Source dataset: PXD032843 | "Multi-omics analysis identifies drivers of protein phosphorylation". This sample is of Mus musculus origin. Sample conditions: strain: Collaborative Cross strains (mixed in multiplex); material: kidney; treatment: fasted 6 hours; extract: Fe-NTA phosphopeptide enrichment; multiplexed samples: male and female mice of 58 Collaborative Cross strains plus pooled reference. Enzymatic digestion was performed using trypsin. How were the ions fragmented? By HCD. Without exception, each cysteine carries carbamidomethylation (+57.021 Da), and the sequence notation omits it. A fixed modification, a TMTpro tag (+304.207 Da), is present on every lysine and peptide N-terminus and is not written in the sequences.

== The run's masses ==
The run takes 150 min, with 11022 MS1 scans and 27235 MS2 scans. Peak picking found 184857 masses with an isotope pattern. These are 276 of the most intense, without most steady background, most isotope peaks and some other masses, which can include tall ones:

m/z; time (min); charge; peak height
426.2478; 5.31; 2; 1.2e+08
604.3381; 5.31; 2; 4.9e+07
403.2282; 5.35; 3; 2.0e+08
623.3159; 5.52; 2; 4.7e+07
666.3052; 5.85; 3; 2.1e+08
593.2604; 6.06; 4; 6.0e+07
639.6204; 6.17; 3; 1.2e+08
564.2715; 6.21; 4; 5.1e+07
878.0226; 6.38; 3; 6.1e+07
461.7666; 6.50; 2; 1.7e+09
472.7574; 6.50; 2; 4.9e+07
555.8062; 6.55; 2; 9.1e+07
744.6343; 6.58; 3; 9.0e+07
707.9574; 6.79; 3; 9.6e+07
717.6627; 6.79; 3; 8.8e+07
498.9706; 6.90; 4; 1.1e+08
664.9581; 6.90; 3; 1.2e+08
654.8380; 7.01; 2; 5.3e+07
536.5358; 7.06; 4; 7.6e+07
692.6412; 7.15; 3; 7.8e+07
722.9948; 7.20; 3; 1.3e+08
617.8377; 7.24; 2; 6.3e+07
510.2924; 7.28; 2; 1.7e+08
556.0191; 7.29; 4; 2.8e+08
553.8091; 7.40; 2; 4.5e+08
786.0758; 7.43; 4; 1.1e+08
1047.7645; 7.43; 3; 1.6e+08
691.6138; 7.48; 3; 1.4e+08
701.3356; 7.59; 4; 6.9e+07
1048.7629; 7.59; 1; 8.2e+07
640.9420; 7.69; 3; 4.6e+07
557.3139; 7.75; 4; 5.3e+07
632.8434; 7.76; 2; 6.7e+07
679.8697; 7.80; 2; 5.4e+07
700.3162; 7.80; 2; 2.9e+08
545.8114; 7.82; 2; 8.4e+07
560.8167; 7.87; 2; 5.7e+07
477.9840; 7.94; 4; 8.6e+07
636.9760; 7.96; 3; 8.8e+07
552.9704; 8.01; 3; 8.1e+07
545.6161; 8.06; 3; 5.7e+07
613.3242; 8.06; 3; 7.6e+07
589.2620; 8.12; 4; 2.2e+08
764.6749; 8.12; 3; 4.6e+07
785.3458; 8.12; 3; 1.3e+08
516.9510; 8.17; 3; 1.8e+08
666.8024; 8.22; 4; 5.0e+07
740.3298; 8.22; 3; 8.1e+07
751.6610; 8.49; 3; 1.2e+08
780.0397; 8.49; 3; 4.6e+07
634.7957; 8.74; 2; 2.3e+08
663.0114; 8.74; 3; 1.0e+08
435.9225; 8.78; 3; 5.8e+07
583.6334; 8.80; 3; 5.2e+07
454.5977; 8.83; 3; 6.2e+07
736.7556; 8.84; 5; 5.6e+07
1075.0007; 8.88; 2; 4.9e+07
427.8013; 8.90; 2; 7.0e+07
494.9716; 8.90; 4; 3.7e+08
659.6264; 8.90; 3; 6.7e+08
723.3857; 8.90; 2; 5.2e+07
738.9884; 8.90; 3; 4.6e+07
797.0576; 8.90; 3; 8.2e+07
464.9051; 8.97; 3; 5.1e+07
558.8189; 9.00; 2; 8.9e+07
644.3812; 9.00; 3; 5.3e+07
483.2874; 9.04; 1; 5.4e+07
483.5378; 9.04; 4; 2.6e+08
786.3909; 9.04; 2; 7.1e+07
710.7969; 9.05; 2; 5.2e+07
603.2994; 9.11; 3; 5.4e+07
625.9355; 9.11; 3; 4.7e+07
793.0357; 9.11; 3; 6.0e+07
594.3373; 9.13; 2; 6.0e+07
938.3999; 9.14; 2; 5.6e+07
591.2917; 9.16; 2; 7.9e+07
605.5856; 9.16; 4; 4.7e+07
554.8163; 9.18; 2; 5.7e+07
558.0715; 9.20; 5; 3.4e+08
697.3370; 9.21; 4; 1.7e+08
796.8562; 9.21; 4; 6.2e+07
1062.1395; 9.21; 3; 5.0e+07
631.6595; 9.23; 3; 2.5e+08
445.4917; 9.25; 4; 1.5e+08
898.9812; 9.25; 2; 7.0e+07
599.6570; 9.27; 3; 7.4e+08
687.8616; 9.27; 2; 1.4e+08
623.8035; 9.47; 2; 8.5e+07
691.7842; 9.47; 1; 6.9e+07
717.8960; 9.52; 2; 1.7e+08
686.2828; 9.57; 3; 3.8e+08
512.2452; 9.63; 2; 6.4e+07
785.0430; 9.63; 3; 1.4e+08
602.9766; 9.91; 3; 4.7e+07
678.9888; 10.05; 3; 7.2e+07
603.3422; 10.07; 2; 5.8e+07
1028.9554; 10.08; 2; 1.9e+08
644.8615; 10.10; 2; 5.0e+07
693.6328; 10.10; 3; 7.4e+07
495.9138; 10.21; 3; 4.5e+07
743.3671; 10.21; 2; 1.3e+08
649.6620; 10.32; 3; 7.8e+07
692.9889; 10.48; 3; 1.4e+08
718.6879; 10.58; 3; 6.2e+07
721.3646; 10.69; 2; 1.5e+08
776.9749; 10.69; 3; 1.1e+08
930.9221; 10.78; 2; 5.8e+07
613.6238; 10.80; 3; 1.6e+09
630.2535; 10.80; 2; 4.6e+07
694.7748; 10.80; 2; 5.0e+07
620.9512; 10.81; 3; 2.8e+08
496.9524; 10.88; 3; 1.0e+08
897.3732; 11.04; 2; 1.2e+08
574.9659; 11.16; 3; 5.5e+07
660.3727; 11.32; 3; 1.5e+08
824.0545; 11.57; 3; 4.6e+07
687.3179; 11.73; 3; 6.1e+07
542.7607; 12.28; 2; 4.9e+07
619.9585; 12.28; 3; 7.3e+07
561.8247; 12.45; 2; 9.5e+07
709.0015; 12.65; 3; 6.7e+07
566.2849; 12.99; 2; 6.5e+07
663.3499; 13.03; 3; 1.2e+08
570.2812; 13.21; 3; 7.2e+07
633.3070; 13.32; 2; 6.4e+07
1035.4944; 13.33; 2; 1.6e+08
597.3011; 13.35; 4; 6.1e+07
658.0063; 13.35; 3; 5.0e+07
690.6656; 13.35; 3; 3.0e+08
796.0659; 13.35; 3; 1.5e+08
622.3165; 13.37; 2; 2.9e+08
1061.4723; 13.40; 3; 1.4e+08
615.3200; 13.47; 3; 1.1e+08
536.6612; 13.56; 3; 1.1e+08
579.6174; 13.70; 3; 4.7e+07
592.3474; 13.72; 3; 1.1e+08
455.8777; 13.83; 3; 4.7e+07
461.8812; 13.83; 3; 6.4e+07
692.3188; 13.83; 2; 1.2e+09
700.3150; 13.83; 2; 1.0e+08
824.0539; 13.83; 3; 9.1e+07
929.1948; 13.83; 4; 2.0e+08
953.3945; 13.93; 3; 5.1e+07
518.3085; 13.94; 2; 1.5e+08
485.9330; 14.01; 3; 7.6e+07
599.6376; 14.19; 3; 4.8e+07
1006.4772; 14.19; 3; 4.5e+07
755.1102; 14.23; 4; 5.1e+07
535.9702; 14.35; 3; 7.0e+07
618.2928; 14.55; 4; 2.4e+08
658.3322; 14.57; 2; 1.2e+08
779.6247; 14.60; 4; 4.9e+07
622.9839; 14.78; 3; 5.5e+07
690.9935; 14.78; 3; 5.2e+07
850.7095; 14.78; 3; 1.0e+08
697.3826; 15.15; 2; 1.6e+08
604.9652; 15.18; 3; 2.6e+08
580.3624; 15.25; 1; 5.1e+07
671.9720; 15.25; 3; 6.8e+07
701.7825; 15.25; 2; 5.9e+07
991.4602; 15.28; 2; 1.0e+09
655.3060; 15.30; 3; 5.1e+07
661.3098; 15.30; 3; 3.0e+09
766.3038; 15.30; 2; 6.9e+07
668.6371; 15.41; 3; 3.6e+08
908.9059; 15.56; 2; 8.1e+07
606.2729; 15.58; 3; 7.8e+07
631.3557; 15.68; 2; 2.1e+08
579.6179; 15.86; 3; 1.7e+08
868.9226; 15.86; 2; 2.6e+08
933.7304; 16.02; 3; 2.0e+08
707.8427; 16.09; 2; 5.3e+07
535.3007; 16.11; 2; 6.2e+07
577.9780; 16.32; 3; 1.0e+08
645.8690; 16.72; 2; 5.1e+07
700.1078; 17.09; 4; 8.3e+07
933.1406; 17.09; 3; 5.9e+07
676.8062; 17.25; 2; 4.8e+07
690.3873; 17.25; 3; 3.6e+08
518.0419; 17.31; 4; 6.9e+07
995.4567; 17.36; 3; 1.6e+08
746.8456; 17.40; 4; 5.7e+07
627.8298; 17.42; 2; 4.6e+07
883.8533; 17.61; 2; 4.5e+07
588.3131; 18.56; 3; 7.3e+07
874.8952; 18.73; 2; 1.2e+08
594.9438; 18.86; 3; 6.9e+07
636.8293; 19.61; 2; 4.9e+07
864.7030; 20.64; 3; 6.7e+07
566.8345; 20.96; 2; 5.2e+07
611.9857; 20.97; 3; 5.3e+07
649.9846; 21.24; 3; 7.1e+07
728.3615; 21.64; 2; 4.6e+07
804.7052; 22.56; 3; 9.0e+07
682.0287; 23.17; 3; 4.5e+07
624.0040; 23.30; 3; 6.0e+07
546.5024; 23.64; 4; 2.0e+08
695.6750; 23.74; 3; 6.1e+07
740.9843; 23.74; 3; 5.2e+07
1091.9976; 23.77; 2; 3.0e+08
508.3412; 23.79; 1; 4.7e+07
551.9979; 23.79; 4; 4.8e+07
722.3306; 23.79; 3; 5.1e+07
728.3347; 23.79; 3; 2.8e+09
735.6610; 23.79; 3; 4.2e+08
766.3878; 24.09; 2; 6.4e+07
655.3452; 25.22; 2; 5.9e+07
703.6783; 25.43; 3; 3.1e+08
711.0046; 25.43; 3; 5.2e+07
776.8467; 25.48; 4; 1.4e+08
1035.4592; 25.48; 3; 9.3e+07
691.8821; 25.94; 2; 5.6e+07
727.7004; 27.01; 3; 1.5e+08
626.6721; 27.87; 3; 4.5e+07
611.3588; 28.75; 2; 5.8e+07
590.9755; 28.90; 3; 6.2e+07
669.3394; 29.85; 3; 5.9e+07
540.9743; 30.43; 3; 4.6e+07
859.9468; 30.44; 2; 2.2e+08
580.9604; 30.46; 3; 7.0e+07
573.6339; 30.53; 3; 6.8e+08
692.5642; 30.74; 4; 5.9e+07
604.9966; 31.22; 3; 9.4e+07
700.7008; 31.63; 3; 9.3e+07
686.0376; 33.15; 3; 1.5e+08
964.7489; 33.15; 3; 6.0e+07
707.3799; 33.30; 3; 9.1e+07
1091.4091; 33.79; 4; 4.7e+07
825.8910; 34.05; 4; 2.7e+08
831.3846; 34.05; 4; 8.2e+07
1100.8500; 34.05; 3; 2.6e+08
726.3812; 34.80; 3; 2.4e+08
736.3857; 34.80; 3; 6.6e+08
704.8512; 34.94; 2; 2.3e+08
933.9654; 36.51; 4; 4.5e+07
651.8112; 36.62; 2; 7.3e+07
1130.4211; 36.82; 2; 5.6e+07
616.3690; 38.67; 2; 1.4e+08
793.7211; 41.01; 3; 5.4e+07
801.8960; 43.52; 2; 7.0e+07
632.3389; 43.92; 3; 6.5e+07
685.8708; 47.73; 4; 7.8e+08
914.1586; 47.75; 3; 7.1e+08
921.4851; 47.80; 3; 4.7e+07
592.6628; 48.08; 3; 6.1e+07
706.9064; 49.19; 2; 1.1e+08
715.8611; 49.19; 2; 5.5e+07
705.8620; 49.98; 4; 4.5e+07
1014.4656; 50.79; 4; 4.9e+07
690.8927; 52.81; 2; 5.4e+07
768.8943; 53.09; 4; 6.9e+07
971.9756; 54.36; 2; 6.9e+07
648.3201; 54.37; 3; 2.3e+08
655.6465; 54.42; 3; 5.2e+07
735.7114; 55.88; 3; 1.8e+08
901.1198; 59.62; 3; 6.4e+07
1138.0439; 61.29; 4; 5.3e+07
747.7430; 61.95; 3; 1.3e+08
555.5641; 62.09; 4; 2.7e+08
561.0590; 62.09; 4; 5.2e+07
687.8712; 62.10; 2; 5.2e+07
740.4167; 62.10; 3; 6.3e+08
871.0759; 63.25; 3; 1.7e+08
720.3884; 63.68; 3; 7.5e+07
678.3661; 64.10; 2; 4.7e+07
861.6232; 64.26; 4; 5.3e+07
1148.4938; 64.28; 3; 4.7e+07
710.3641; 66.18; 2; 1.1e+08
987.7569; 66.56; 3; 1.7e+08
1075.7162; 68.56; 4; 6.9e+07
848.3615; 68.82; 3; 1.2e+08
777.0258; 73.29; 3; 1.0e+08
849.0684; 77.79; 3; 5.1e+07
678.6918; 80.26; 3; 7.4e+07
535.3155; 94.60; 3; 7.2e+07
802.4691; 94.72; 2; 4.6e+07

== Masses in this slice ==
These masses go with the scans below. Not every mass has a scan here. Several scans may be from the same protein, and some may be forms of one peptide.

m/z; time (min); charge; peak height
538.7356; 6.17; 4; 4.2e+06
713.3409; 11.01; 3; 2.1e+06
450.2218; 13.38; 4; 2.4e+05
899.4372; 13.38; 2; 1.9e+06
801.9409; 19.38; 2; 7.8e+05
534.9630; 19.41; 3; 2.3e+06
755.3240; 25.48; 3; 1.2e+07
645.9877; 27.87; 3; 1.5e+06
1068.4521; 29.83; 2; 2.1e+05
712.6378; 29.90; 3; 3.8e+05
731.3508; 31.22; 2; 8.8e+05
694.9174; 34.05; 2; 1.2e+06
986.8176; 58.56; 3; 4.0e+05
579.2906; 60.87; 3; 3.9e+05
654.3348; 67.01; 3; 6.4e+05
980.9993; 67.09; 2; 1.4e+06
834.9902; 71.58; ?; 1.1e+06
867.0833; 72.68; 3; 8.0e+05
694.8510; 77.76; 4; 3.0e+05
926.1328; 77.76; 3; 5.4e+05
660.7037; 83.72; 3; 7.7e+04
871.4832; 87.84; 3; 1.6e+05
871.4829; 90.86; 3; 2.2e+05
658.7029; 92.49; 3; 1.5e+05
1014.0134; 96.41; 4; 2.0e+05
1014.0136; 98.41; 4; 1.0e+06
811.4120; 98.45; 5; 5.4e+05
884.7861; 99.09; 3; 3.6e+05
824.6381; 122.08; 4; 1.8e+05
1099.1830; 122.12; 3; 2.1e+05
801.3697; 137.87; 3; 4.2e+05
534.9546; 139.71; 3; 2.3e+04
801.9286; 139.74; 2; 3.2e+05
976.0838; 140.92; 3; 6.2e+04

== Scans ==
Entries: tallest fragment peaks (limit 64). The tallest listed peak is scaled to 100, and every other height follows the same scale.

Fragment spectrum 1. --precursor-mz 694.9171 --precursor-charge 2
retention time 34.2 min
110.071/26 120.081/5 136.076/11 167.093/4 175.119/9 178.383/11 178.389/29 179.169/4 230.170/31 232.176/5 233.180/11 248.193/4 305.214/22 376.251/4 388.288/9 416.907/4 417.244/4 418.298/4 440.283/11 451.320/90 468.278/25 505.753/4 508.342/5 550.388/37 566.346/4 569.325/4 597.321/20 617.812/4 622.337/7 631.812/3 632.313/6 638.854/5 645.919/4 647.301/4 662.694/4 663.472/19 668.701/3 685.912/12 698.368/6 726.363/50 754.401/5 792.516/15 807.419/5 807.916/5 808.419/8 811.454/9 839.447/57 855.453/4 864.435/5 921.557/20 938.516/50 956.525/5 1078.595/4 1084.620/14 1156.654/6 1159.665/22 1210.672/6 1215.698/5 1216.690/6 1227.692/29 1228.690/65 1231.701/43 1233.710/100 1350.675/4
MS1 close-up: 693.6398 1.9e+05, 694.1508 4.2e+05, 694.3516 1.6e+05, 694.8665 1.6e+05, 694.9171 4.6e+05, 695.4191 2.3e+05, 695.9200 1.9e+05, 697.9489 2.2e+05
Peak identities: no ion series assigned
Possible sequences: unassigned

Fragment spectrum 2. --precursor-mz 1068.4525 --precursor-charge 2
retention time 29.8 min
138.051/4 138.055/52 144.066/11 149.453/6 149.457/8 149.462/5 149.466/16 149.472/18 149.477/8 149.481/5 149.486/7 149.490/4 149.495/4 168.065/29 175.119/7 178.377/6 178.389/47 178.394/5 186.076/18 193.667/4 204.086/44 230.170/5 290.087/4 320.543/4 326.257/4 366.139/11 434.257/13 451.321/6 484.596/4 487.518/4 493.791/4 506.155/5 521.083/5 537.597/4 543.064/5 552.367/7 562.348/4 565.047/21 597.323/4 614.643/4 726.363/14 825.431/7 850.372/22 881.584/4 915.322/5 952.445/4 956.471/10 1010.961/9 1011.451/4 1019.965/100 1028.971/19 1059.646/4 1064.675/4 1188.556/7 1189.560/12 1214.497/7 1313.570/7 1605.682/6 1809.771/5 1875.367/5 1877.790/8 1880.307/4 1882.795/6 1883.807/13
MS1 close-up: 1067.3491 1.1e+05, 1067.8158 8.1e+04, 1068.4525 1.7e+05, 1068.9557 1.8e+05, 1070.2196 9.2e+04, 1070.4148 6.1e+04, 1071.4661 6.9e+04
Peak identities: 850.372 y7, 726.363 b3, 434.257 b1, 956.471 b5, 175.119 y1, 1188.556 b7-H3PO4, 825.431 b4, 597.323 b2
Possible sequences:
- EYEVMYS(ph)PSCETTR: 0.90
Protein: La-related protein 4 (Larp4, Q8BWW4)

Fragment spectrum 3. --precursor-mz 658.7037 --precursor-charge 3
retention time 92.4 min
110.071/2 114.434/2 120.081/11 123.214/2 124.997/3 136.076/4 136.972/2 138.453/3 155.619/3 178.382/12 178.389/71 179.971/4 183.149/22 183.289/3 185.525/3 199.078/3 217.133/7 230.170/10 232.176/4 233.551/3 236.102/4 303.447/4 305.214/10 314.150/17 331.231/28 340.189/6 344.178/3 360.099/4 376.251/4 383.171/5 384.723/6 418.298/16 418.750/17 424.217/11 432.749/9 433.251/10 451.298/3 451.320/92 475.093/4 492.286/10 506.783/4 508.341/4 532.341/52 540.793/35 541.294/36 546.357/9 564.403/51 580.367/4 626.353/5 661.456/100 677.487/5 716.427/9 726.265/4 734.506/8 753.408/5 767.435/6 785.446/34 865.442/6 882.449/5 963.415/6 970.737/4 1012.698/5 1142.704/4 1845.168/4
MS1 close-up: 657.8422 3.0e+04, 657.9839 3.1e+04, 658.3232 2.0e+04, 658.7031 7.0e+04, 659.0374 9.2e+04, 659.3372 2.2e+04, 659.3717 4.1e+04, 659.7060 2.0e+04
Peak identities: 661.456 y3, 451.320 y1, 532.341 b2, 564.403 y2, 785.446 b5-H3PO4, 331.231 y3++, 418.298 b1, 120.081 F immonium, 305.214 intact tag, 716.427 b4
Possible sequences:
- INPSS(ph)PFSVPIK: 0.85
Protein: Mineralocorticoid receptor (Nr3c2, Q8VII8)

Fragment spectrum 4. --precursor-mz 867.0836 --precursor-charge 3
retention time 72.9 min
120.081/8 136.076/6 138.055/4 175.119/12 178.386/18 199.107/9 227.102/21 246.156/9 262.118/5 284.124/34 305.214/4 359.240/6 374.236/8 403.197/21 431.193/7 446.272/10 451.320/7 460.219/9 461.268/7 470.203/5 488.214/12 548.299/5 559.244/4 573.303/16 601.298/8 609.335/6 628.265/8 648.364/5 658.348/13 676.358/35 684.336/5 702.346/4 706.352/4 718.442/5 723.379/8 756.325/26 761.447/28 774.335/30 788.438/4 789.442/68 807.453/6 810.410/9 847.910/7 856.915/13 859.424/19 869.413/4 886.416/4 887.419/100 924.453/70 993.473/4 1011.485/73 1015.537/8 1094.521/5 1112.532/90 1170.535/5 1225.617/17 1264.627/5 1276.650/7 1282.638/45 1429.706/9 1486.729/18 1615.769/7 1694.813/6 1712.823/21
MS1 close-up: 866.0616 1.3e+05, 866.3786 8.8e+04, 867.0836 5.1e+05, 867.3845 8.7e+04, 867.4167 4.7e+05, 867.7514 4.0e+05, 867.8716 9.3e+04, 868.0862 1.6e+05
Peak identities: 887.419 b5, 1112.532 y11, 1011.485 y10, 924.453 y9, 789.442 b5-H3PO4, 1282.638 y13, 676.358 b4-H3PO4, 284.124 int PEG, 774.335 b4, 756.325 b4-H2O, 227.102 int PE, 1712.823 y17, 859.424 a5, 1486.729 y15, 1225.617 y12, 856.915 y17++, 488.214 int PEGFG, 175.119 y1, 446.272 y4, 199.107 int PE-CO, 1429.706 y14, 810.410 y7, 246.156 y2, 120.081 F immonium, 723.379 y6, 601.298 int PEGFGL, 1015.537 b7-H3PO4, 628.265 b3-H2O, 431.193 int PEGF, 461.268 b2-H3PO4, 1276.650 b10-H3PO4, 847.910 y17-H2O++, 1615.769 y16, 1694.813 y17-H2O, 359.240 y3, 609.335 y5, 136.076 Y immonium, 262.118 int GFG, 1094.521 y11-H2O, 1170.535 b8, 1264.627 y13-H2O, 548.299 b3-H3PO4, 706.352 y6-NH3, 993.473 y10-H2O, 869.413 b5-H2O, 305.214 intact tag, 559.244 b2
Possible sequences:
- S(ph)SSQIPEGFGLTSGGSNYSLAR: 0.70
- SS(ph)SQIPEGFGLTSGGSNYSLAR: 0.25
The site of the modification is ambiguous.
Protein: WD repeat-containing protein 7 (Wdr7, Q920I9)

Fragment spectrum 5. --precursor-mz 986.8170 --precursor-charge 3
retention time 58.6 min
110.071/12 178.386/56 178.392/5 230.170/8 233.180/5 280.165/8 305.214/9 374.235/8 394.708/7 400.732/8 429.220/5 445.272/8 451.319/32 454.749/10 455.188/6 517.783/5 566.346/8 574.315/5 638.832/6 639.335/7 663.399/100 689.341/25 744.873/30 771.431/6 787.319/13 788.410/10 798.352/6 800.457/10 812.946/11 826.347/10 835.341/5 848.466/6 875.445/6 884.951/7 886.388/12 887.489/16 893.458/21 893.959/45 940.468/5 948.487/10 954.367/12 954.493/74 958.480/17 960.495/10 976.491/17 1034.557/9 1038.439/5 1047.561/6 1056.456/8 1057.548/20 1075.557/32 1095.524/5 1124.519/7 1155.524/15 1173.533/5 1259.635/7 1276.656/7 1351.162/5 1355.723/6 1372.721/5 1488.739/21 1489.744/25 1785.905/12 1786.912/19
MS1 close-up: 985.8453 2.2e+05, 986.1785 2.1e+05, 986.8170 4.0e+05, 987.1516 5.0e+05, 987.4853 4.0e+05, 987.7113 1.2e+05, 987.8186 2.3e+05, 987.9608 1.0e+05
Peak identities: 663.399 y3, 893.959 y13++ isotope, 1075.557 b8-H3PO4, 451.319 y1, 744.873 y10++, 1489.744 y10 isotope, 689.341 b4-H3PO4, 893.458 y13++, 1488.739 y10, 1786.912 y13 isotope, 976.491 b7-H3PO4, 887.489 y5, 1155.524 b8-H2O, 787.319 b4, 886.388 b5, 110.071 H immonium, 1785.905 y13, 788.410 b5-H3PO4, 800.457 y4, 305.214 intact tag, 1034.557 y6, 1056.456 b7-H2O, 445.272 b2-H3PO4, 566.346 y2, 400.732 y4++, 639.335 y8++ isotope, 1259.635 b10-H3PO4, 1276.656 y8, 884.951 y13-NH3++, 638.832 y8++, 875.445 b6-H3PO4, 455.188 int PDNQ, 1372.721 b11-H3PO4, 574.315 b3-H3PO4, 517.783 y6++, 1173.533 b8
Possible sequences:
- S(ph)AEDVSTVPSLPDNQFSHPDK: 0.99
Protein: Isoform 4 of Synaptotagmin-like protein 2 (Sytl2, Q99N50-4)

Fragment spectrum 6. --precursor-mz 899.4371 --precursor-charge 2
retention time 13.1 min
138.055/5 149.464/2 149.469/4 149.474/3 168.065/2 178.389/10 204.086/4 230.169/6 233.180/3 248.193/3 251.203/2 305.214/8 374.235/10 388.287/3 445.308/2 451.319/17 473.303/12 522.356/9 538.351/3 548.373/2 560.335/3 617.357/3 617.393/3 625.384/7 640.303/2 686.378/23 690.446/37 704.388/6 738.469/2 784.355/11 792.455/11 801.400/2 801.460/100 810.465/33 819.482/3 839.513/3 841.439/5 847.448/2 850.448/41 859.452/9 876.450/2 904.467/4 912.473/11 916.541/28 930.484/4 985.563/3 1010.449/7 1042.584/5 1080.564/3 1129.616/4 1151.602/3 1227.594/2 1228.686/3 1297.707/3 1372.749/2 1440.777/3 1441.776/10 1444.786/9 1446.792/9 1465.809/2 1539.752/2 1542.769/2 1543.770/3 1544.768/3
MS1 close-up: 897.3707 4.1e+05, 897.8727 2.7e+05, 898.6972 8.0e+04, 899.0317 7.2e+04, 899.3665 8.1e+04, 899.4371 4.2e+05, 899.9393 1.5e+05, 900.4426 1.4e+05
Peak identities: 850.448 p-H3PO4++, 690.446 y4, 916.541 y6, 451.319 y1, 473.303 b2-H3PO4, 784.355 b5-H3PO4, 522.356 y2, 305.214 intact tag, 1010.449 b7-H3PO4, 1042.584 y8-H3PO4, 1129.616 y9-H3PO4, 1228.686 y10-H3PO4, 985.563 y7-H3PO4, 819.482 y5, 617.357 b4-H3PO4, 560.335 b3-H3PO4, 1227.594 y9, 640.303 b3-H2O
Possible sequences:
- S(ph)VSGS(ph)PEPAAK: 0.99
Protein: Serine/arginine repetitive matrix protein 1 (Srrm1, Q52KI8)

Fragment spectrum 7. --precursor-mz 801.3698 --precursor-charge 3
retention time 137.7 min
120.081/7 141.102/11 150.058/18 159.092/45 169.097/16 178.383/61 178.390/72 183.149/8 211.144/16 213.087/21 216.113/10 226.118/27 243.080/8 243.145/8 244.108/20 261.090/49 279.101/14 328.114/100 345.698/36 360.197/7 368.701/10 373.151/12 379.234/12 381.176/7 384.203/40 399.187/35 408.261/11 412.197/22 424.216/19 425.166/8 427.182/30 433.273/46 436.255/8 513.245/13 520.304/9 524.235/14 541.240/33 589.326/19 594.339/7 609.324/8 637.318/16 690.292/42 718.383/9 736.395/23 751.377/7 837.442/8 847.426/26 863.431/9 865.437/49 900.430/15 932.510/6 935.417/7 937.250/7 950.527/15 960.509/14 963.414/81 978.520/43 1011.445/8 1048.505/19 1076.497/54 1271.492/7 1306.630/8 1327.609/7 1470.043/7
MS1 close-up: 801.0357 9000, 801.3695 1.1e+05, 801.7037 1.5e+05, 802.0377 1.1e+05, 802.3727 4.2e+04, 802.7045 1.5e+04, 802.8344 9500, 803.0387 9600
Peak identities: no ion series assigned
Possible sequences: unknown

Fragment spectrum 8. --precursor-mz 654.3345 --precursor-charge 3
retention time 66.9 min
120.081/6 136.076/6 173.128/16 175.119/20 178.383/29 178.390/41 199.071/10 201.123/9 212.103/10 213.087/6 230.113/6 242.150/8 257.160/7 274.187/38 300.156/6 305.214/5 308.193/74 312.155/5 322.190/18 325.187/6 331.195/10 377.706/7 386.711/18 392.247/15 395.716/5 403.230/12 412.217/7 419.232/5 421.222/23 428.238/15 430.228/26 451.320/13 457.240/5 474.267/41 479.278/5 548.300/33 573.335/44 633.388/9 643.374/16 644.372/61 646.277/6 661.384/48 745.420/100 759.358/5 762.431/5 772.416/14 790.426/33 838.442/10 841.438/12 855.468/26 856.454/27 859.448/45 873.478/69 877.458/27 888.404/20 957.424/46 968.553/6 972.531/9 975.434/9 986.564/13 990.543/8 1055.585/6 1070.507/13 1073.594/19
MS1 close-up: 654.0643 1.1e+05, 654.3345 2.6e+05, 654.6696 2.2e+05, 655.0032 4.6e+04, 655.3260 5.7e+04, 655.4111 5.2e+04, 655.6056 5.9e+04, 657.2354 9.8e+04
Peak identities: 745.420 y7, 873.478 y8, 644.372 y6, 661.384 b4-H3PO4, 957.424 b6-H2O, 573.335 y5, 474.267 y4, 274.187 y2, 548.300 b3-H3PO4, 790.426 b5-H3PO4, 877.458 b6-H3PO4, 856.454 y8-NH3, 430.228 int SLQT, 855.468 y8-H2O, 888.404 b5, 175.119 y1, 1073.594 y10, 173.128 int SL-CO, 392.247 b1, 428.238 y8-H2O++, 1070.507 b7-H2O, 986.564 y9, 403.230 y3, 212.103 int QT-H2O, 201.123 int SL, 975.434 b6, 242.150 int LQ, 990.543 b7-H3PO4, 257.160 y2-NH3, 230.113 int QT, 300.156 int VAE, 1055.585 y10-H2O, 646.277 b3, 968.553 y9-H2O, 479.278 b2, 759.358 b4, 305.214 intact tag, 457.240 y4-NH3
Possible sequences:
- SSS(ph)LESLQTAVAEVR: 0.85
- SS(ph)SLESLQTAVAEVR: 0.10
The site of the modification is ambiguous.
Protein: Partitioning defective 3 homolog B (Pard3b, Q9CSB4)

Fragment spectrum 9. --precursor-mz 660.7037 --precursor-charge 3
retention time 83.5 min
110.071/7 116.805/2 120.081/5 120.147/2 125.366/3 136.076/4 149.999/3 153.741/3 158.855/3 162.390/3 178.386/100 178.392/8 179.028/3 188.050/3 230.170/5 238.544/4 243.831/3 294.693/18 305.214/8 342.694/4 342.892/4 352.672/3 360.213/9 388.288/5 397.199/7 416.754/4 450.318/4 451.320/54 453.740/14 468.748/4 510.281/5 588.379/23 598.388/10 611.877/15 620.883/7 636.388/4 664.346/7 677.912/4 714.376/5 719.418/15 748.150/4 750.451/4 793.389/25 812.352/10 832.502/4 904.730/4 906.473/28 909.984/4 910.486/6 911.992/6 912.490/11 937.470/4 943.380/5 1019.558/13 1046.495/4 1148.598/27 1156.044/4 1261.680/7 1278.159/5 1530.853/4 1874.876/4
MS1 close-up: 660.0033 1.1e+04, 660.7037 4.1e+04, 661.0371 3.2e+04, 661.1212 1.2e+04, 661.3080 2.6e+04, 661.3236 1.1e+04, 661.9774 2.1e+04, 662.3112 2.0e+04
Peak identities: 451.320 y1, 906.473 b5, 1148.598 b7, 793.389 b4, 588.379 y2, 294.693 y2++, 719.418 y3, 1019.558 b6, 360.213 y3++, 305.214 intact tag, 664.346 b3, 110.071 H immonium, 1261.680 b8, 416.754 y4++, 832.502 y4
Possible sequences:
- TEEELLEIMHK: 0.99
Protein: Carboxylesterase 1F (Ces1f, Q91WU0)

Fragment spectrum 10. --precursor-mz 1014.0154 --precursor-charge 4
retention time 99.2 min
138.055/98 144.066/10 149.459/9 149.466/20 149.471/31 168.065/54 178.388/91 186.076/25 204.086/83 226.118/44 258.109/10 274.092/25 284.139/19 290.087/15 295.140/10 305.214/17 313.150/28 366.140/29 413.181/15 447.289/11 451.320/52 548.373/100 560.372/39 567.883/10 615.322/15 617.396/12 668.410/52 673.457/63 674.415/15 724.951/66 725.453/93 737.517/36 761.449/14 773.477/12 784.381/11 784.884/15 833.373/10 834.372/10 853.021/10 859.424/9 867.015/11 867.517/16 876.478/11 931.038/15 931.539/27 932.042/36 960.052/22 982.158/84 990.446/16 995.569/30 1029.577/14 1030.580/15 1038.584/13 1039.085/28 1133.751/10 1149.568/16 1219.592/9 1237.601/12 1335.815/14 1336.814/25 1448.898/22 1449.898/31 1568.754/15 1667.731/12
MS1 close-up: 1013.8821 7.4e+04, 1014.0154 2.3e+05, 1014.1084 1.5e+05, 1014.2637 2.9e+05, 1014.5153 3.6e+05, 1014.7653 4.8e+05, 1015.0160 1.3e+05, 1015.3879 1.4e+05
Peak identities: 548.373 y2, 725.453 b8++ isotope, 724.951 b8++, 451.320 y1, 668.410 b7++, 737.517 b1, 932.042 b11++ 2nd isotope, 1449.898 b8 isotope, 1039.085 b14++ isotope, 313.150 int SPQ, 931.539 b11++ isotope, 1448.898 b8, 305.214 intact tag, 1149.568 y9-H3PO4, 784.884 y13-H3PO4++ isotope, 674.415 y4-H3PO4, 413.181 int PWE, 931.038 b11++, 761.449 y5-H3PO4, 1335.815 b7, 1029.577 b14-H2O++, 1038.584 b14++, 773.477 b9++, 617.396 y3-H3PO4, 876.478 y6-H3PO4, 784.381 y13-H3PO4++, 295.140 int SPQ-H2O, 833.373 y13++, 1133.751 b5, 258.109 int EGA, 859.424 y5
Possible sequences:
- KPSLVSDLPWEGASPQSPSFSGSEDSGS(ph)PK: 0.98
Protein: Beta-2-syntrophin (Sntb2, Q61235)

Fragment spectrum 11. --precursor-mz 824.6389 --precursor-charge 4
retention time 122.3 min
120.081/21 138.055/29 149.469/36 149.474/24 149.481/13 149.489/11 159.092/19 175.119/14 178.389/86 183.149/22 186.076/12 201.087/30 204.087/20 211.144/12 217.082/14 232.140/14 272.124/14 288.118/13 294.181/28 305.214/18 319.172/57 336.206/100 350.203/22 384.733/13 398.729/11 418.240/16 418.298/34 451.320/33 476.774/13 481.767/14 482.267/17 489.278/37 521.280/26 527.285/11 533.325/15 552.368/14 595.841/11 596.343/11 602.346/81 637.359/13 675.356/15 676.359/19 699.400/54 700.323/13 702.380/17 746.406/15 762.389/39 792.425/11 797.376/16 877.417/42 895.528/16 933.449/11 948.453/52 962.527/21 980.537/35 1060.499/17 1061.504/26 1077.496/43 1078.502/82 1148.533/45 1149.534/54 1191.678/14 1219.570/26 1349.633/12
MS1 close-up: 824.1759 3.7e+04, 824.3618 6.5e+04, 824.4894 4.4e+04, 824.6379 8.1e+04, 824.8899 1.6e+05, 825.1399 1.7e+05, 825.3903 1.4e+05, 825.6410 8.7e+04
Peak identities: 602.346 b3-H3PO4, 319.172 y3, 699.400 b4-H3PO4, 1149.534 y11 isotope, 948.453 y9, 1148.533 y11, 1077.496 y10, 877.417 y8, 762.389 y7, 489.278 y5, 980.537 b7-H3PO4, 418.298 b1, 201.087 int EA, 1219.570 y12, 183.149 int PI-CO, 159.092 W immonium, 305.214 intact tag, 1060.499 b7-H2O, 797.376 b4, 418.240 y4, 533.325 b2, 675.356 y6, 272.124 int EAA, 232.140 y2, 175.119 y1, 217.082 int SE, 288.118 int EAS, 700.323 b3, 211.144 int PI
Possible sequences:
- LDS(ph)PPPSPITEASEAAEAAEADSWAVSGR: 0.99
Protein: 182 kDa tankyrase-1-binding protein (Tnks1bp1, P58871)

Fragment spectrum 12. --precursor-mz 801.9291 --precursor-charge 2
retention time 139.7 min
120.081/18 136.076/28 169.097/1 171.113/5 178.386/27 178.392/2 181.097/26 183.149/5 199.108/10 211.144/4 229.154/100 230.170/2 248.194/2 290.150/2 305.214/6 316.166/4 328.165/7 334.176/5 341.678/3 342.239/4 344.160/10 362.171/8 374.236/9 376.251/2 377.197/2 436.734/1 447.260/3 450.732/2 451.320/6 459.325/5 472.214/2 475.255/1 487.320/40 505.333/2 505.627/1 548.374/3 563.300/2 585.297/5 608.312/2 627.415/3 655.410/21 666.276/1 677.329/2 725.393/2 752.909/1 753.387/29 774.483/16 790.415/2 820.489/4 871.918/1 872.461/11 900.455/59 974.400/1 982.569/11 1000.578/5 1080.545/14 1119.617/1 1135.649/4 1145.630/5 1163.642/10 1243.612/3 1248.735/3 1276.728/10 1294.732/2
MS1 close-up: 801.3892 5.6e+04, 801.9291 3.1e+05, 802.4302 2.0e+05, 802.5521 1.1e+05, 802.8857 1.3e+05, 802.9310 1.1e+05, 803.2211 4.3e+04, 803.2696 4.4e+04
Peak identities: 229.154 y2, 900.455 b5, 487.320 b2-H3PO4, 753.387 b4, 136.076 Y immonium, 181.097 int PT-H2O, 655.410 b4-H3PO4, 120.081 F immonium, 1080.545 b7-H2O, 872.461 a5, 1163.642 b8-H3PO4, 199.108 int PT, 1276.728 b9-H3PO4, 344.160 int PTY-H2O, 362.171 int PTY, 305.214 intact tag, 585.297 b2, 171.113 int PT-CO, 1000.578 b7-H3PO4, 342.239 y3, 316.166 int PAF, 211.144 y2-H2O, 1243.612 b8-H2O, 472.214 b1, 725.393 a4, 677.329 int PAFPTY, 475.255 int PTYL, 169.097 int PA
Possible sequences:
- S(ph)LPAFPTYLPL: 0.99
Protein: Lysosomal-trafficking regulator (Lyst, P97412)

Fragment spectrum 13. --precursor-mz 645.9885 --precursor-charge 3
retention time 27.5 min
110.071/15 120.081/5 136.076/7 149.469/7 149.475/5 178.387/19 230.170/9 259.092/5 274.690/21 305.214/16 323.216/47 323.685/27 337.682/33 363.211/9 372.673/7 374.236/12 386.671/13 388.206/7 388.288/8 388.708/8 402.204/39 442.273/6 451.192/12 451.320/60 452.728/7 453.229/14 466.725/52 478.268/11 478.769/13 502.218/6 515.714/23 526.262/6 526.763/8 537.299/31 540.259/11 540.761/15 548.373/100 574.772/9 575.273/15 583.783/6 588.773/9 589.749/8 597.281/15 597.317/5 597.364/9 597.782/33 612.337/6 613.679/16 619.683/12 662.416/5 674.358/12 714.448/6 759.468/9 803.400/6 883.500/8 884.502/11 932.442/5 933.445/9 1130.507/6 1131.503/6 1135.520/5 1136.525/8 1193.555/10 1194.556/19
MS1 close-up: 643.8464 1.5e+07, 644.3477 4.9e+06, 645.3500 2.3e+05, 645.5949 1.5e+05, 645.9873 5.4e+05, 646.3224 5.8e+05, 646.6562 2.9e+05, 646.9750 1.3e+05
Peak identities: 548.373 y2, 451.320 y1, 466.725 b5-H3PO4++, 323.216 y3++, 402.204 b4-H3PO4++, 337.682 b3-H3PO4++, 537.299 b2-H3PO4, 515.714 b5++, 274.690 y2++, 305.214 intact tag, 597.281 b7-H3PO4++, 110.071 H immonium, 386.671 b3++, 451.192 b4++, 674.358 b3-H3PO4, 540.259 b6-H3PO4++, 1193.555 b7-H3PO4, 759.468 y4, 136.076 Y immonium, 803.400 b4-H3PO4, 120.081 F immonium, 932.442 b5-H3PO4, 259.092 int EE
Possible sequences:
- S(ph)YHEEFNPPK: 0.99
Protein: Adenylate kinase 2, mitochondrial (Ak2, Q9WTP6)

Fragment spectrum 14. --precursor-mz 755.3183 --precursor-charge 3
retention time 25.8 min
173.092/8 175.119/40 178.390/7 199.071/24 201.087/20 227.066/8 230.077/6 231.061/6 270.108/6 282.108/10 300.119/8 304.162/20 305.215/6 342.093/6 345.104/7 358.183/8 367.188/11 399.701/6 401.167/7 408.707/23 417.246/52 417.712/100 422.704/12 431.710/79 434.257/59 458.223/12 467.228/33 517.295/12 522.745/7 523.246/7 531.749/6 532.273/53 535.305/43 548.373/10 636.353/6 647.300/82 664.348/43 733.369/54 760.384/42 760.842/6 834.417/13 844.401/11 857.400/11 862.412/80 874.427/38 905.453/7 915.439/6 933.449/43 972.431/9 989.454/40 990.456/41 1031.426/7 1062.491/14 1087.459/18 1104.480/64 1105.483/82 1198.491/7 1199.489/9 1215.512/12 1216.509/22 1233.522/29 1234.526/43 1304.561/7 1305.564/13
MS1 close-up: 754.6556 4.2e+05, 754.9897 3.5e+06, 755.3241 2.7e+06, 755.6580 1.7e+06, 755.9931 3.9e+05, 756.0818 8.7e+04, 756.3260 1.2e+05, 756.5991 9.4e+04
Peak identities: 647.300 y5, 1105.483 y9 isotope, 862.412 b5-H3PO4, 1104.480 y9, 434.257 b1, 733.369 b4-H3PO4, 532.273 y4, 417.246 y3, 664.348 b3, 535.305 b2, 933.449 b6-H3PO4, 1234.526 y10 isotope, 760.384 y6, 990.456 y8 isotope, 175.119 y1, 989.454 y8, 874.427 y7, 1233.522 y10, 201.087 int EA, 304.162 y2, 1087.459 y9-NH3, 1062.491 b7-H3PO4, 1215.512 y10-H2O, 517.295 b2-H2O, 857.400 y7-NH3, 972.431 y8-NH3, 173.092 int EA-CO, 1031.426 b6, 1304.561 y11, 345.104 int DDN, 231.061 int DD, 230.077 int DN, 305.215 intact tag, 636.353 a3
Possible sequences:
- ETES(ph)EAEDDNLDDLER: 0.99
Protein: Serine/arginine repetitive matrix protein 1 (Srrm1, Q52KI8)

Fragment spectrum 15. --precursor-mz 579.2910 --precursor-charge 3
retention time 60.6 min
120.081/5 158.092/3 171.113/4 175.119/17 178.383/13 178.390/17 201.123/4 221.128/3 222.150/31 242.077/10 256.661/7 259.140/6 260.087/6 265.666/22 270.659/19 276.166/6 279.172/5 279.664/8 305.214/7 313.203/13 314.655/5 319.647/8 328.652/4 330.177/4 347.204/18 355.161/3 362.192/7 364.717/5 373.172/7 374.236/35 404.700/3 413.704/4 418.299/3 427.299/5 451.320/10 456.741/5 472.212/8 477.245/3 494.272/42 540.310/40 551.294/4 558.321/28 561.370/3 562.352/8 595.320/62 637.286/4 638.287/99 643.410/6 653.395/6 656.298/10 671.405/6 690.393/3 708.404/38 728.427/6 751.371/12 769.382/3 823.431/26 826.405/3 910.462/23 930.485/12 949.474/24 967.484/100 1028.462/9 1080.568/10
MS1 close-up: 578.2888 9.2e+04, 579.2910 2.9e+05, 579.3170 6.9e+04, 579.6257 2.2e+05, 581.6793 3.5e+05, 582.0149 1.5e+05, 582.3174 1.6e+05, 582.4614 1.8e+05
Peak identities: 967.484 y9, 638.287 b3-H2O, 595.320 y5, 494.272 y4, 708.404 y6, 558.321 b3-H3PO4, 823.431 y7, 949.474 y9-H2O, 910.462 y8, 347.204 y3, 175.119 y1, 751.371 b4-H2O, 930.485 b7-H3PO4, 1080.568 y10, 242.077 int GSD-H2O, 656.298 b3, 1028.462 b7, 472.212 b1, 305.214 intact tag, 373.172 int LGSD, 260.087 int GSD, 259.140 y2-NH3, 671.405 b4-H3PO4, 276.166 y2, 728.427 b5-H3PO4, 120.081 F immonium, 201.123 int SL, 171.113 int LG, 330.177 y3-NH3, 690.393 y6-H2O, 477.245 y4-NH3, 158.092 y1-NH3, 769.382 b4, 826.405 b5
Possible sequences:
- S(ph)PSLGSDLTFATR: 0.99
Protein: Beta-2-syntrophin (Sntb2, Q61235)

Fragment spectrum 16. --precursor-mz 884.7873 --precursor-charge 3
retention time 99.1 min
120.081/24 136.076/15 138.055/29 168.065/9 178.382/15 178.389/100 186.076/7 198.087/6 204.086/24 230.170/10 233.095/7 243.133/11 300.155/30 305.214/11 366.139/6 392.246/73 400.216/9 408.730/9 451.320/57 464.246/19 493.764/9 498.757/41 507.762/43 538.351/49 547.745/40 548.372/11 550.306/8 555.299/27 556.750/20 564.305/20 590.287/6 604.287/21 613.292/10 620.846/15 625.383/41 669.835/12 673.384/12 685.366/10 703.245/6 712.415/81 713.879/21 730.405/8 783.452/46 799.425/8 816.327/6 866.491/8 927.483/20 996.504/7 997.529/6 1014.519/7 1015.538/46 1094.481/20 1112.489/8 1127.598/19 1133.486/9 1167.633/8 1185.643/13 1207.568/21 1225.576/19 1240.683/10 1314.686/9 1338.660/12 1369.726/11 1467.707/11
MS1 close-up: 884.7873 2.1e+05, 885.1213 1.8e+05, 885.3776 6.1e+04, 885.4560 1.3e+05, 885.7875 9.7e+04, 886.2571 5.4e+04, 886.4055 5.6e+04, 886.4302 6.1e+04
Peak identities: 712.415 y4, 392.246 b1, 451.320 y1, 538.351 y2, 783.452 y5, 1015.538 y7, 625.383 y3, 300.155 int LEG, 1207.568 b9-H2O, 1094.481 b8-H2O, 927.483 b7-H3PO4, 1127.598 b9-H3PO4, 1225.576 b9, 1185.643 y9, 673.384 b4, 1338.660 b10, 305.214 intact tag, 243.133 int LE, 1467.707 b11, 1369.726 b11-H3PO4, 1240.683 b10-H3PO4, 1314.686 y10, 730.405 b5, 799.425 b6-H3PO4, 866.491 y6-H2O, 1112.489 b8, 1167.633 y9-H2O, 1014.519 b8-H3PO4, 233.095 int MT, 997.529 y7-H2O
Possible sequences:
- SPPSGS(ph)QSLLEGIMTASSSK: 0.98
Protein: 182 kDa tankyrase-1-binding protein (Tnks1bp1, P58871)

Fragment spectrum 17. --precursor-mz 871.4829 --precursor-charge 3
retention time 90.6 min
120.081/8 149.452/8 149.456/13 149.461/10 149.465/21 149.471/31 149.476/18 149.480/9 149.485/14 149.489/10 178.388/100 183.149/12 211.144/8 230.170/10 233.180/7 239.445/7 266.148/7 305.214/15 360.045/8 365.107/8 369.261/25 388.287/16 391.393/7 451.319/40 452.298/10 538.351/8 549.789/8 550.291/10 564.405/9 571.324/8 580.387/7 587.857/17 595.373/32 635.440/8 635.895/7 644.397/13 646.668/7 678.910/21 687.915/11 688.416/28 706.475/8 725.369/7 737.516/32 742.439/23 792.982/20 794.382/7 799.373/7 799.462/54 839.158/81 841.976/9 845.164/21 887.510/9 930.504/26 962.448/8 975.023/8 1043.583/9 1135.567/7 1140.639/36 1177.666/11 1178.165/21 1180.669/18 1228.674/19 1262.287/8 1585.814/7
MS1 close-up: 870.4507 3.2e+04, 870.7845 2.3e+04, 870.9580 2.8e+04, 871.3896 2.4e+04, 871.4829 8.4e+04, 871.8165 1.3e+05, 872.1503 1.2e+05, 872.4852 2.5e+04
Peak identities: 799.462 y5, 451.319 y1, 1140.639 y8, 595.373 y3, 737.516 b1, 930.504 y6, 369.261 b1++, 742.439 y4, 792.982 b10-H3PO4++, 587.857 b6-H3PO4++, 305.214 intact tag, 644.397 b7-H3PO4++, 687.915 b8-H3PO4++, 452.298 b3-H3PO4++, 1043.583 y7, 841.976 b10++, 538.351 y2, 120.081 F immonium
Possible sequences:
- KPS(ph)SPSLSPLMGFGSK: 0.55
- KPSS(ph)PSLSPLMGFGSK: 0.30
- KPSSPS(ph)LSPLMGFGSK: 0.15
The site of the modification is ambiguous.
Protein: Partitioning defective 3 homolog B (Pard3b, Q9CSB4)

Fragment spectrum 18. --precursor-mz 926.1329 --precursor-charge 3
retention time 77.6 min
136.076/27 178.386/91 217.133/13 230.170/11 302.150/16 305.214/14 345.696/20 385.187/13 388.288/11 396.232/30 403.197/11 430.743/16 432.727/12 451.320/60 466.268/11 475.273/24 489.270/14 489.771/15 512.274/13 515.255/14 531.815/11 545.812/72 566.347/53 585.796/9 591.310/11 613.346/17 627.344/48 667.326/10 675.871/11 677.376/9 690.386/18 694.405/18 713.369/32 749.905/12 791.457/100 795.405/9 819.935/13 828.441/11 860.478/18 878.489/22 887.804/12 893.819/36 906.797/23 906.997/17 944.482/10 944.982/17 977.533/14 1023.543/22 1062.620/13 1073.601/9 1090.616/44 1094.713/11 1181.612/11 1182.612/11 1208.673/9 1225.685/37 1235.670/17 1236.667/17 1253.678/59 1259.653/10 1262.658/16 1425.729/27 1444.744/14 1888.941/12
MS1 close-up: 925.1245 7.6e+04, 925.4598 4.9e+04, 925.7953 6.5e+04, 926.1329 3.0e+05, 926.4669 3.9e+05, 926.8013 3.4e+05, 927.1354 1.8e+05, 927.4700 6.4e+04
Peak identities: 791.457 y4, 545.812 b7++, 451.320 y1, 1253.678 b8, 566.347 y2, 627.344 b8++, 1090.616 b7, 1225.685 a8, 713.369 y10-H3PO4++, 396.232 y4++, 136.076 Y immonium, 1425.729 y10-H3PO4, 1023.543 y6-H3PO4, 345.696 b3++, 860.478 y5-H3PO4, 690.386 b3, 694.405 y3, 1236.667 b8-H2O isotope, 1235.670 b8-H2O, 944.982 b14-H3PO4++ isotope, 430.743 y5-H3PO4++, 302.150 int PFG, 489.771 b6++ isotope, 489.270 b6++, 305.214 intact tag, 977.533 b6, 512.274 y6-H3PO4++, 1062.620 a7, 432.727 b5++, 591.310 y8-H3PO4++, 675.871 b9++, 1182.612 y8-H3PO4 isotope, 828.441 b12++, 1181.612 y8-H3PO4, 403.197 int PFGT, 944.482 b14-H3PO4++, 677.376 y3-NH3
Possible sequences:
- RNDSSILYPFGTYS(ph)PQDK: 0.99
Protein: Partitioning defective 3 homolog B (Pard3b, Q9CSB4)

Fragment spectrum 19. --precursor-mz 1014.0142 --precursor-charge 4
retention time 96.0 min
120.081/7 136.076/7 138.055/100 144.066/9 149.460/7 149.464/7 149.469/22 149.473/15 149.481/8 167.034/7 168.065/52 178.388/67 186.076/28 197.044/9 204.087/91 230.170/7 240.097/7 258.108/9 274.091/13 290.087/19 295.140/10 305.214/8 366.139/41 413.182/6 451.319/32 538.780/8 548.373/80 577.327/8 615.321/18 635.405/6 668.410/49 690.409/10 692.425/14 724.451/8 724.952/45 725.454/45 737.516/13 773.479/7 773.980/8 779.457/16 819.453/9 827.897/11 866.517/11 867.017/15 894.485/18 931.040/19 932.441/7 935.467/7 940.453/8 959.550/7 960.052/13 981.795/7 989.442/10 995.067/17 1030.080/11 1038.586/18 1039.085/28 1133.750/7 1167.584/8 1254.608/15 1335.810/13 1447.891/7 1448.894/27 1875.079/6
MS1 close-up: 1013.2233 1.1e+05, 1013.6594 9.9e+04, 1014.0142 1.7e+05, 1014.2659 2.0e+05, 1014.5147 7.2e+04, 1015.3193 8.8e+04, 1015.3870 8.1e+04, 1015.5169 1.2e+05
The same precursor as scan 10, but 3 min earlier. A modification may sit on another residue here, which would move the fragments between the two sites. Shared peaks include scan 10's b7++, b8, b8++, b9++, b11++, b14++, y1 and y2.
Peak identities: 548.373 y2, 668.410 b7++, 725.454 b8++ isotope, 724.952 b8++, 451.319 y1, 1039.085 b14++ isotope, 1448.894 b8, 931.040 b11++, 1038.586 b14++, 894.485 y6, 995.067 b13++, 779.457 y5, 867.017 b10++ isotope, 1254.608 y10, 692.425 y4, 1335.810 b7, 737.516 b1, 960.052 b12++ isotope, 1030.080 b14-NH3++, 866.517 b10++, 827.897 y14-H3PO4++, 989.442 y16++, 258.108 int EGA, 773.980 b9++ isotope, 305.214 intact tag, 940.453 y16-H3PO4++, 1167.584 y9, 959.550 b12++, 120.081 F immonium, 773.479 b9++, 1133.750 b5, 240.097 int EGA-H2O, 413.182 int PWE, 635.405 y3
Possible sequences:
- KPSLVSDLPWEGASPQS(ph)PSFSGSEDSGSPK: 0.75
- KPSLVSDLPWEGASPQSPS(ph)FSGSEDSGSPK: 0.20
The site of the modification is ambiguous.
Protein: Beta-2-syntrophin (Sntb2, Q61235)

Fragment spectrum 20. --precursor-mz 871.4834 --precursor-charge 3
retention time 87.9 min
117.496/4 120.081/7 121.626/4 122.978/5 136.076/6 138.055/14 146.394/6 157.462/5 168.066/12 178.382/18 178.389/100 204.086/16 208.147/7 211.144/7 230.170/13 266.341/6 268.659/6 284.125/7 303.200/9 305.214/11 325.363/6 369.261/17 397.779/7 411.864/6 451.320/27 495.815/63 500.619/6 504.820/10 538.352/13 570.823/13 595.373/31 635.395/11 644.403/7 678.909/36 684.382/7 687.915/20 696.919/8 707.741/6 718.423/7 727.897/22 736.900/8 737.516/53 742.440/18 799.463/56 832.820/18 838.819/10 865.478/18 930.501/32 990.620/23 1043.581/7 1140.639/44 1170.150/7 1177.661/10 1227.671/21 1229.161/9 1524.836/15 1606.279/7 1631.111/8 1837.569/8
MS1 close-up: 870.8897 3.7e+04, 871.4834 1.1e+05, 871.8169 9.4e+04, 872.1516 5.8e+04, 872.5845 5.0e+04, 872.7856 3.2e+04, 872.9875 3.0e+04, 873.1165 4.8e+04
Peak identities: 495.815 b4-H3PO4++, 799.463 y5, 737.516 b1, 1140.639 y8, 930.501 y6, 595.373 y3, 451.320 y1, 990.620 b4-H3PO4, 727.897 b8-H2O++, 1227.671 y9, 687.915 b8-H3PO4++, 742.440 y4, 865.478 p-H2O+++, 369.261 b1++, 1524.836 y12, 570.823 y8++, 538.352 y2, 305.214 intact tag, 838.819 p-H3PO4+++, 736.900 b8++, 1043.581 y7, 684.382 b7-H2O++, 211.144 int PL, 644.403 b7-H3PO4++, 120.081 F immonium
Possible sequences:
- KPSS(ph)PSLSPLMGFGSK: 0.90
- KPS(ph)SPSLSPLMGFGSK: 0.05
The site of the modification is ambiguous.
Protein: Partitioning defective 3 homolog B (Pard3b, Q9CSB4)

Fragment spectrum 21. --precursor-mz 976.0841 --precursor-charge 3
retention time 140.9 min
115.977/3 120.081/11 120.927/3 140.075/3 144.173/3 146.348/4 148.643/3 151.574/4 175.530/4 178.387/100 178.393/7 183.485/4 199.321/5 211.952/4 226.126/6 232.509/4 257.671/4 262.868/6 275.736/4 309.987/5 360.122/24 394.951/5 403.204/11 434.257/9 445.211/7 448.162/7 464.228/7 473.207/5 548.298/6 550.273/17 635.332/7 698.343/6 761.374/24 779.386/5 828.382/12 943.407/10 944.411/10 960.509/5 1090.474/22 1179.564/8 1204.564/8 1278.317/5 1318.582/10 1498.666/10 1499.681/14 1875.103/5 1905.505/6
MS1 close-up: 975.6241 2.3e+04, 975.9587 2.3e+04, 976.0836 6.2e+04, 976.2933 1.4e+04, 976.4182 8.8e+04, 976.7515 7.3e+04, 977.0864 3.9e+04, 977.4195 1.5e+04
Peak identities: 360.122 int PM(ox)D, 761.374 b6-H2O, 1090.474 y10, 550.273 y6, 1499.681 y14-CH4SO isotope, 828.382 y8, 120.081 F immonium, 403.204 y5, 1318.582 y12, 944.411 y9 isotope, 1498.666 y14-CH4SO, 943.407 y9, 434.257 b1, 1179.564 b10-H2O, 635.332 b4, 548.298 b3, 779.386 b6, 473.207 int PM(ox)DI
Possible sequences:
- EGGSGSPSFSS(ph)PM(ox)DIFDMFFGGGGR: 0.40
- EGGSGSPS(ph)FSSPM(ox)DIFDMFFGGGGR: 0.20
- EGGSGSPSFS(ph)SPM(ox)DIFDMFFGGGGR: 0.20
- EGGSGS(ph)PSFSSPM(ox)DIFDMFFGGGGR: 0.05
The site of the modification is ambiguous.
Protein: DnaJ homolog subfamily A member 4 (Dnaja4, Q9JMC3)

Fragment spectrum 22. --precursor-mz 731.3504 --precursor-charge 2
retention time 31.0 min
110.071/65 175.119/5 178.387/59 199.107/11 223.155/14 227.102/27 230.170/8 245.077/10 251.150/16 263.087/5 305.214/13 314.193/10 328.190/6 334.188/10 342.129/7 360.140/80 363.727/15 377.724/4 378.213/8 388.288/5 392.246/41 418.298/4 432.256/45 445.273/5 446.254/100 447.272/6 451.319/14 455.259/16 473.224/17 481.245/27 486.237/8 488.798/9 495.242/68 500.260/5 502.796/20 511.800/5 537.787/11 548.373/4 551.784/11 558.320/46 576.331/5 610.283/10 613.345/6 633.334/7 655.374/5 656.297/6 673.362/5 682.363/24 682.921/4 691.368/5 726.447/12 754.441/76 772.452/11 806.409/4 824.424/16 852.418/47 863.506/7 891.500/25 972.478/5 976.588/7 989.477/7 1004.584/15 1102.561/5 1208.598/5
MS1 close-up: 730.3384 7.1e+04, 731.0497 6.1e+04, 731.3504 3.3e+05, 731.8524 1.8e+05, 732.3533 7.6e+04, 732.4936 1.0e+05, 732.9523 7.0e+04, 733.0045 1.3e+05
Peak identities: 446.254 b6-H3PO4++, 360.140 y3, 754.441 b5-H3PO4, 495.242 b6++, 110.071 H immonium, 852.418 b5, 558.320 b3-H3PO4, 392.246 b1, 227.102 int PE, 891.500 b6-H3PO4, 682.363 p-H3PO4++, 502.796 b7-H3PO4++, 473.224 y4, 824.424 a5, 251.150 int HL, 1004.584 b7-H3PO4, 223.155 int HL-CO, 305.214 intact tag, 199.107 int PE-CO, 551.784 b7++, 334.188 int PVH, 245.077 y2-H2O, 610.283 y5, 486.237 b6-H2O++, 989.477 b6, 342.129 y3-H2O, 656.297 b3, 447.272 int PVHL, 972.478 y9-H3PO4, 1102.561 b7, 673.362 int PVHLPE, 263.087 y2, 655.374 b4-H3PO4, 806.409 y7
Possible sequences:
- SPS(ph)PVHLPED: 0.99
Protein: La-related protein 4B (Larp4b, Q6A0A2)

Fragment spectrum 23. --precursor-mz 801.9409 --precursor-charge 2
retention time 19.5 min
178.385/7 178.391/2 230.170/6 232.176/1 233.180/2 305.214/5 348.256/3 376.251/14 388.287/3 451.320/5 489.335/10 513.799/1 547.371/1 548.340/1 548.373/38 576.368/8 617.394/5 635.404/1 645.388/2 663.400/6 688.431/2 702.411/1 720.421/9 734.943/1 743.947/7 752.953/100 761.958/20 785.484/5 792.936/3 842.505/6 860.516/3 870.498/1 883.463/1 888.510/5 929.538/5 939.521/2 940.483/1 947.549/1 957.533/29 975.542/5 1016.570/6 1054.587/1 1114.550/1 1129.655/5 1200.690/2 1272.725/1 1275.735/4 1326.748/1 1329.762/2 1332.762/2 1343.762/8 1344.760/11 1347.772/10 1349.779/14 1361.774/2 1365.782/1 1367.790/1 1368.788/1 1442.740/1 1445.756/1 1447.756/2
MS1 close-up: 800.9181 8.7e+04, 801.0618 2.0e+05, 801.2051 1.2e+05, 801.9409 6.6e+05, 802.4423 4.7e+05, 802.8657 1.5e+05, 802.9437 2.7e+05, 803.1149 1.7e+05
Peak identities: 752.953 p-H3PO4++, 548.373 y2, 957.533 b8-H3PO4, 376.251 b1, 489.335 b2, 720.421 b5, 576.368 b3, 1016.570 y8-H3PO4, 663.400 b4, 842.505 y6-H3PO4, 305.214 intact tag, 785.484 y5-H3PO4, 451.320 y1, 617.394 y3-H3PO4, 888.510 b7, 929.538 y7-H3PO4, 1129.655 y9-H3PO4, 348.256 a1, 792.936 p-H2O++, 860.516 a7, 688.431 y4-H3PO4, 645.388 b4-H2O, 1054.587 b9-H3PO4, 635.404 a4, 702.411 b5-H2O, 883.463 y5, 940.483 y6, 1114.550 y8, 870.498 b7-H2O
Possible sequences:
- ALSSGPAS(ph)PK: 0.99
Protein: Cryptochrome-2 (Cry2, Q9R194)

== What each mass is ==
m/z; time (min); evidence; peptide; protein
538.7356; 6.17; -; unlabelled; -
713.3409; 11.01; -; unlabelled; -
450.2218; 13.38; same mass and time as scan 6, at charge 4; S(ph)VSGS(ph)PEPAAK; Srrm1
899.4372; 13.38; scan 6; S(ph)VSGS(ph)PEPAAK; Srrm1
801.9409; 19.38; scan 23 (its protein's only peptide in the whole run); ALSSGPAS(ph)PK; Cry2 (rests on one peptide)
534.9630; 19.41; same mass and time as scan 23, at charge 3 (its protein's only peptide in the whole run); ALSSGPAS(ph)PK; Cry2 (rests on one peptide)
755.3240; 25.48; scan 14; ETES(ph)EAEDDNLDDLER; Srrm1
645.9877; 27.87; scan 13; S(ph)YHEEFNPPK; Ak2
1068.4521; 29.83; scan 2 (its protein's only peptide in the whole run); EYEVMYS(ph)PSCETTR; Larp4 (rests on one peptide)
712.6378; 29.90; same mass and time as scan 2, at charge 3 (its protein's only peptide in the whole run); EYEVMYS(ph)PSCETTR; Larp4 (rests on one peptide)
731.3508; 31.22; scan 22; SPS(ph)PVHLPED; Larp4b
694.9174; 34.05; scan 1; unlabelled; -
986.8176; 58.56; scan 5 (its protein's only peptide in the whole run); S(ph)AEDVSTVPSLPDNQFSHPDK; Sytl2 (rests on one peptide)
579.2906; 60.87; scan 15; S(ph)PSLGSDLTFATR; Sntb2
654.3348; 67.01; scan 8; SSS(ph)LESLQTAVAEVR (site uncertain); Pard3b
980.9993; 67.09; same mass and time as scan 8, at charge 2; SSS(ph)LESLQTAVAEVR (site uncertain); Pard3b
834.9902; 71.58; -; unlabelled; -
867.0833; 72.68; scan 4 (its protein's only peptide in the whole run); S(ph)SSQIPEGFGLTSGGSNYSLAR (site uncertain); Wdr7 (rests on one peptide)
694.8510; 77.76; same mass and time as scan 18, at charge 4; RNDSSILYPFGTYS(ph)PQDK; Pard3b
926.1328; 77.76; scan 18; RNDSSILYPFGTYS(ph)PQDK; Pard3b
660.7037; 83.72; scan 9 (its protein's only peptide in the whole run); TEEELLEIMHK; Ces1f (rests on one peptide)
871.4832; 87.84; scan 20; KPSS(ph)PSLSPLMGFGSK (site uncertain); Pard3b
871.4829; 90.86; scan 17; KPS(ph)SPSLSPLMGFGSK (site uncertain); Pard3b
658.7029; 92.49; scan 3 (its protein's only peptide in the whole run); INPSS(ph)PFSVPIK; Nr3c2 (rests on one peptide)
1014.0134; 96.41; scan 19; KPSLVSDLPWEGASPQS(ph)PSFSGSEDSGSPK (site uncertain); Sntb2
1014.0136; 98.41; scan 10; KPSLVSDLPWEGASPQSPSFSGSEDSGS(ph)PK; Sntb2
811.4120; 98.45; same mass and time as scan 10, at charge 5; KPSLVSDLPWEGASPQSPSFSGSEDSGS(ph)PK; Sntb2
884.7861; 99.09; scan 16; SPPSGS(ph)QSLLEGIMTASSSK; Tnks1bp1
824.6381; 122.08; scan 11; LDS(ph)PPPSPITEASEAAEAAEADSWAVSGR; Tnks1bp1
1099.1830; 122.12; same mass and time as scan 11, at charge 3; LDS(ph)PPPSPITEASEAAEAAEADSWAVSGR; Tnks1bp1
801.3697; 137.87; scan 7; unlabelled; -
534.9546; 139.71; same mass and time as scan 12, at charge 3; S(ph)LPAFPTYLPL; Lyst
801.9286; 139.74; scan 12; S(ph)LPAFPTYLPL; Lyst
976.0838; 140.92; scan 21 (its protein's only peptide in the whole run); EGGSGSPSFSS(ph)PM(ox)DIFDMFFGGGGR (site uncertain); Dnaja4 (rests on one peptide)

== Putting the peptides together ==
- Scans 6 and 14: 2 peptides of Serine/arginine repetitive matrix protein 1 (Srrm1, Q52KI8). These scans cover residues 793-803 and 912-927 of its 946 residues.
- Scans 8, 17, 18 and 20: 3 peptides of Partitioning defective 3 homolog B (Pard3b, Q9CSB4). These scans cover residues 361-376, 622-639 and 744-758 of its 1203 residues.
- Scans 10, 15 and 19: 2 peptides of Beta-2-syntrophin (Sntb2, Q61235). These scans cover residues 186-215 and 373-385 of its 520 residues.
- Scans 11 and 16: 2 peptides of 182 kDa tankyrase-1-binding protein (Tnks1bp1, P58871). These scans cover residues 494-522 and 1437-1456 of its 1720 residues.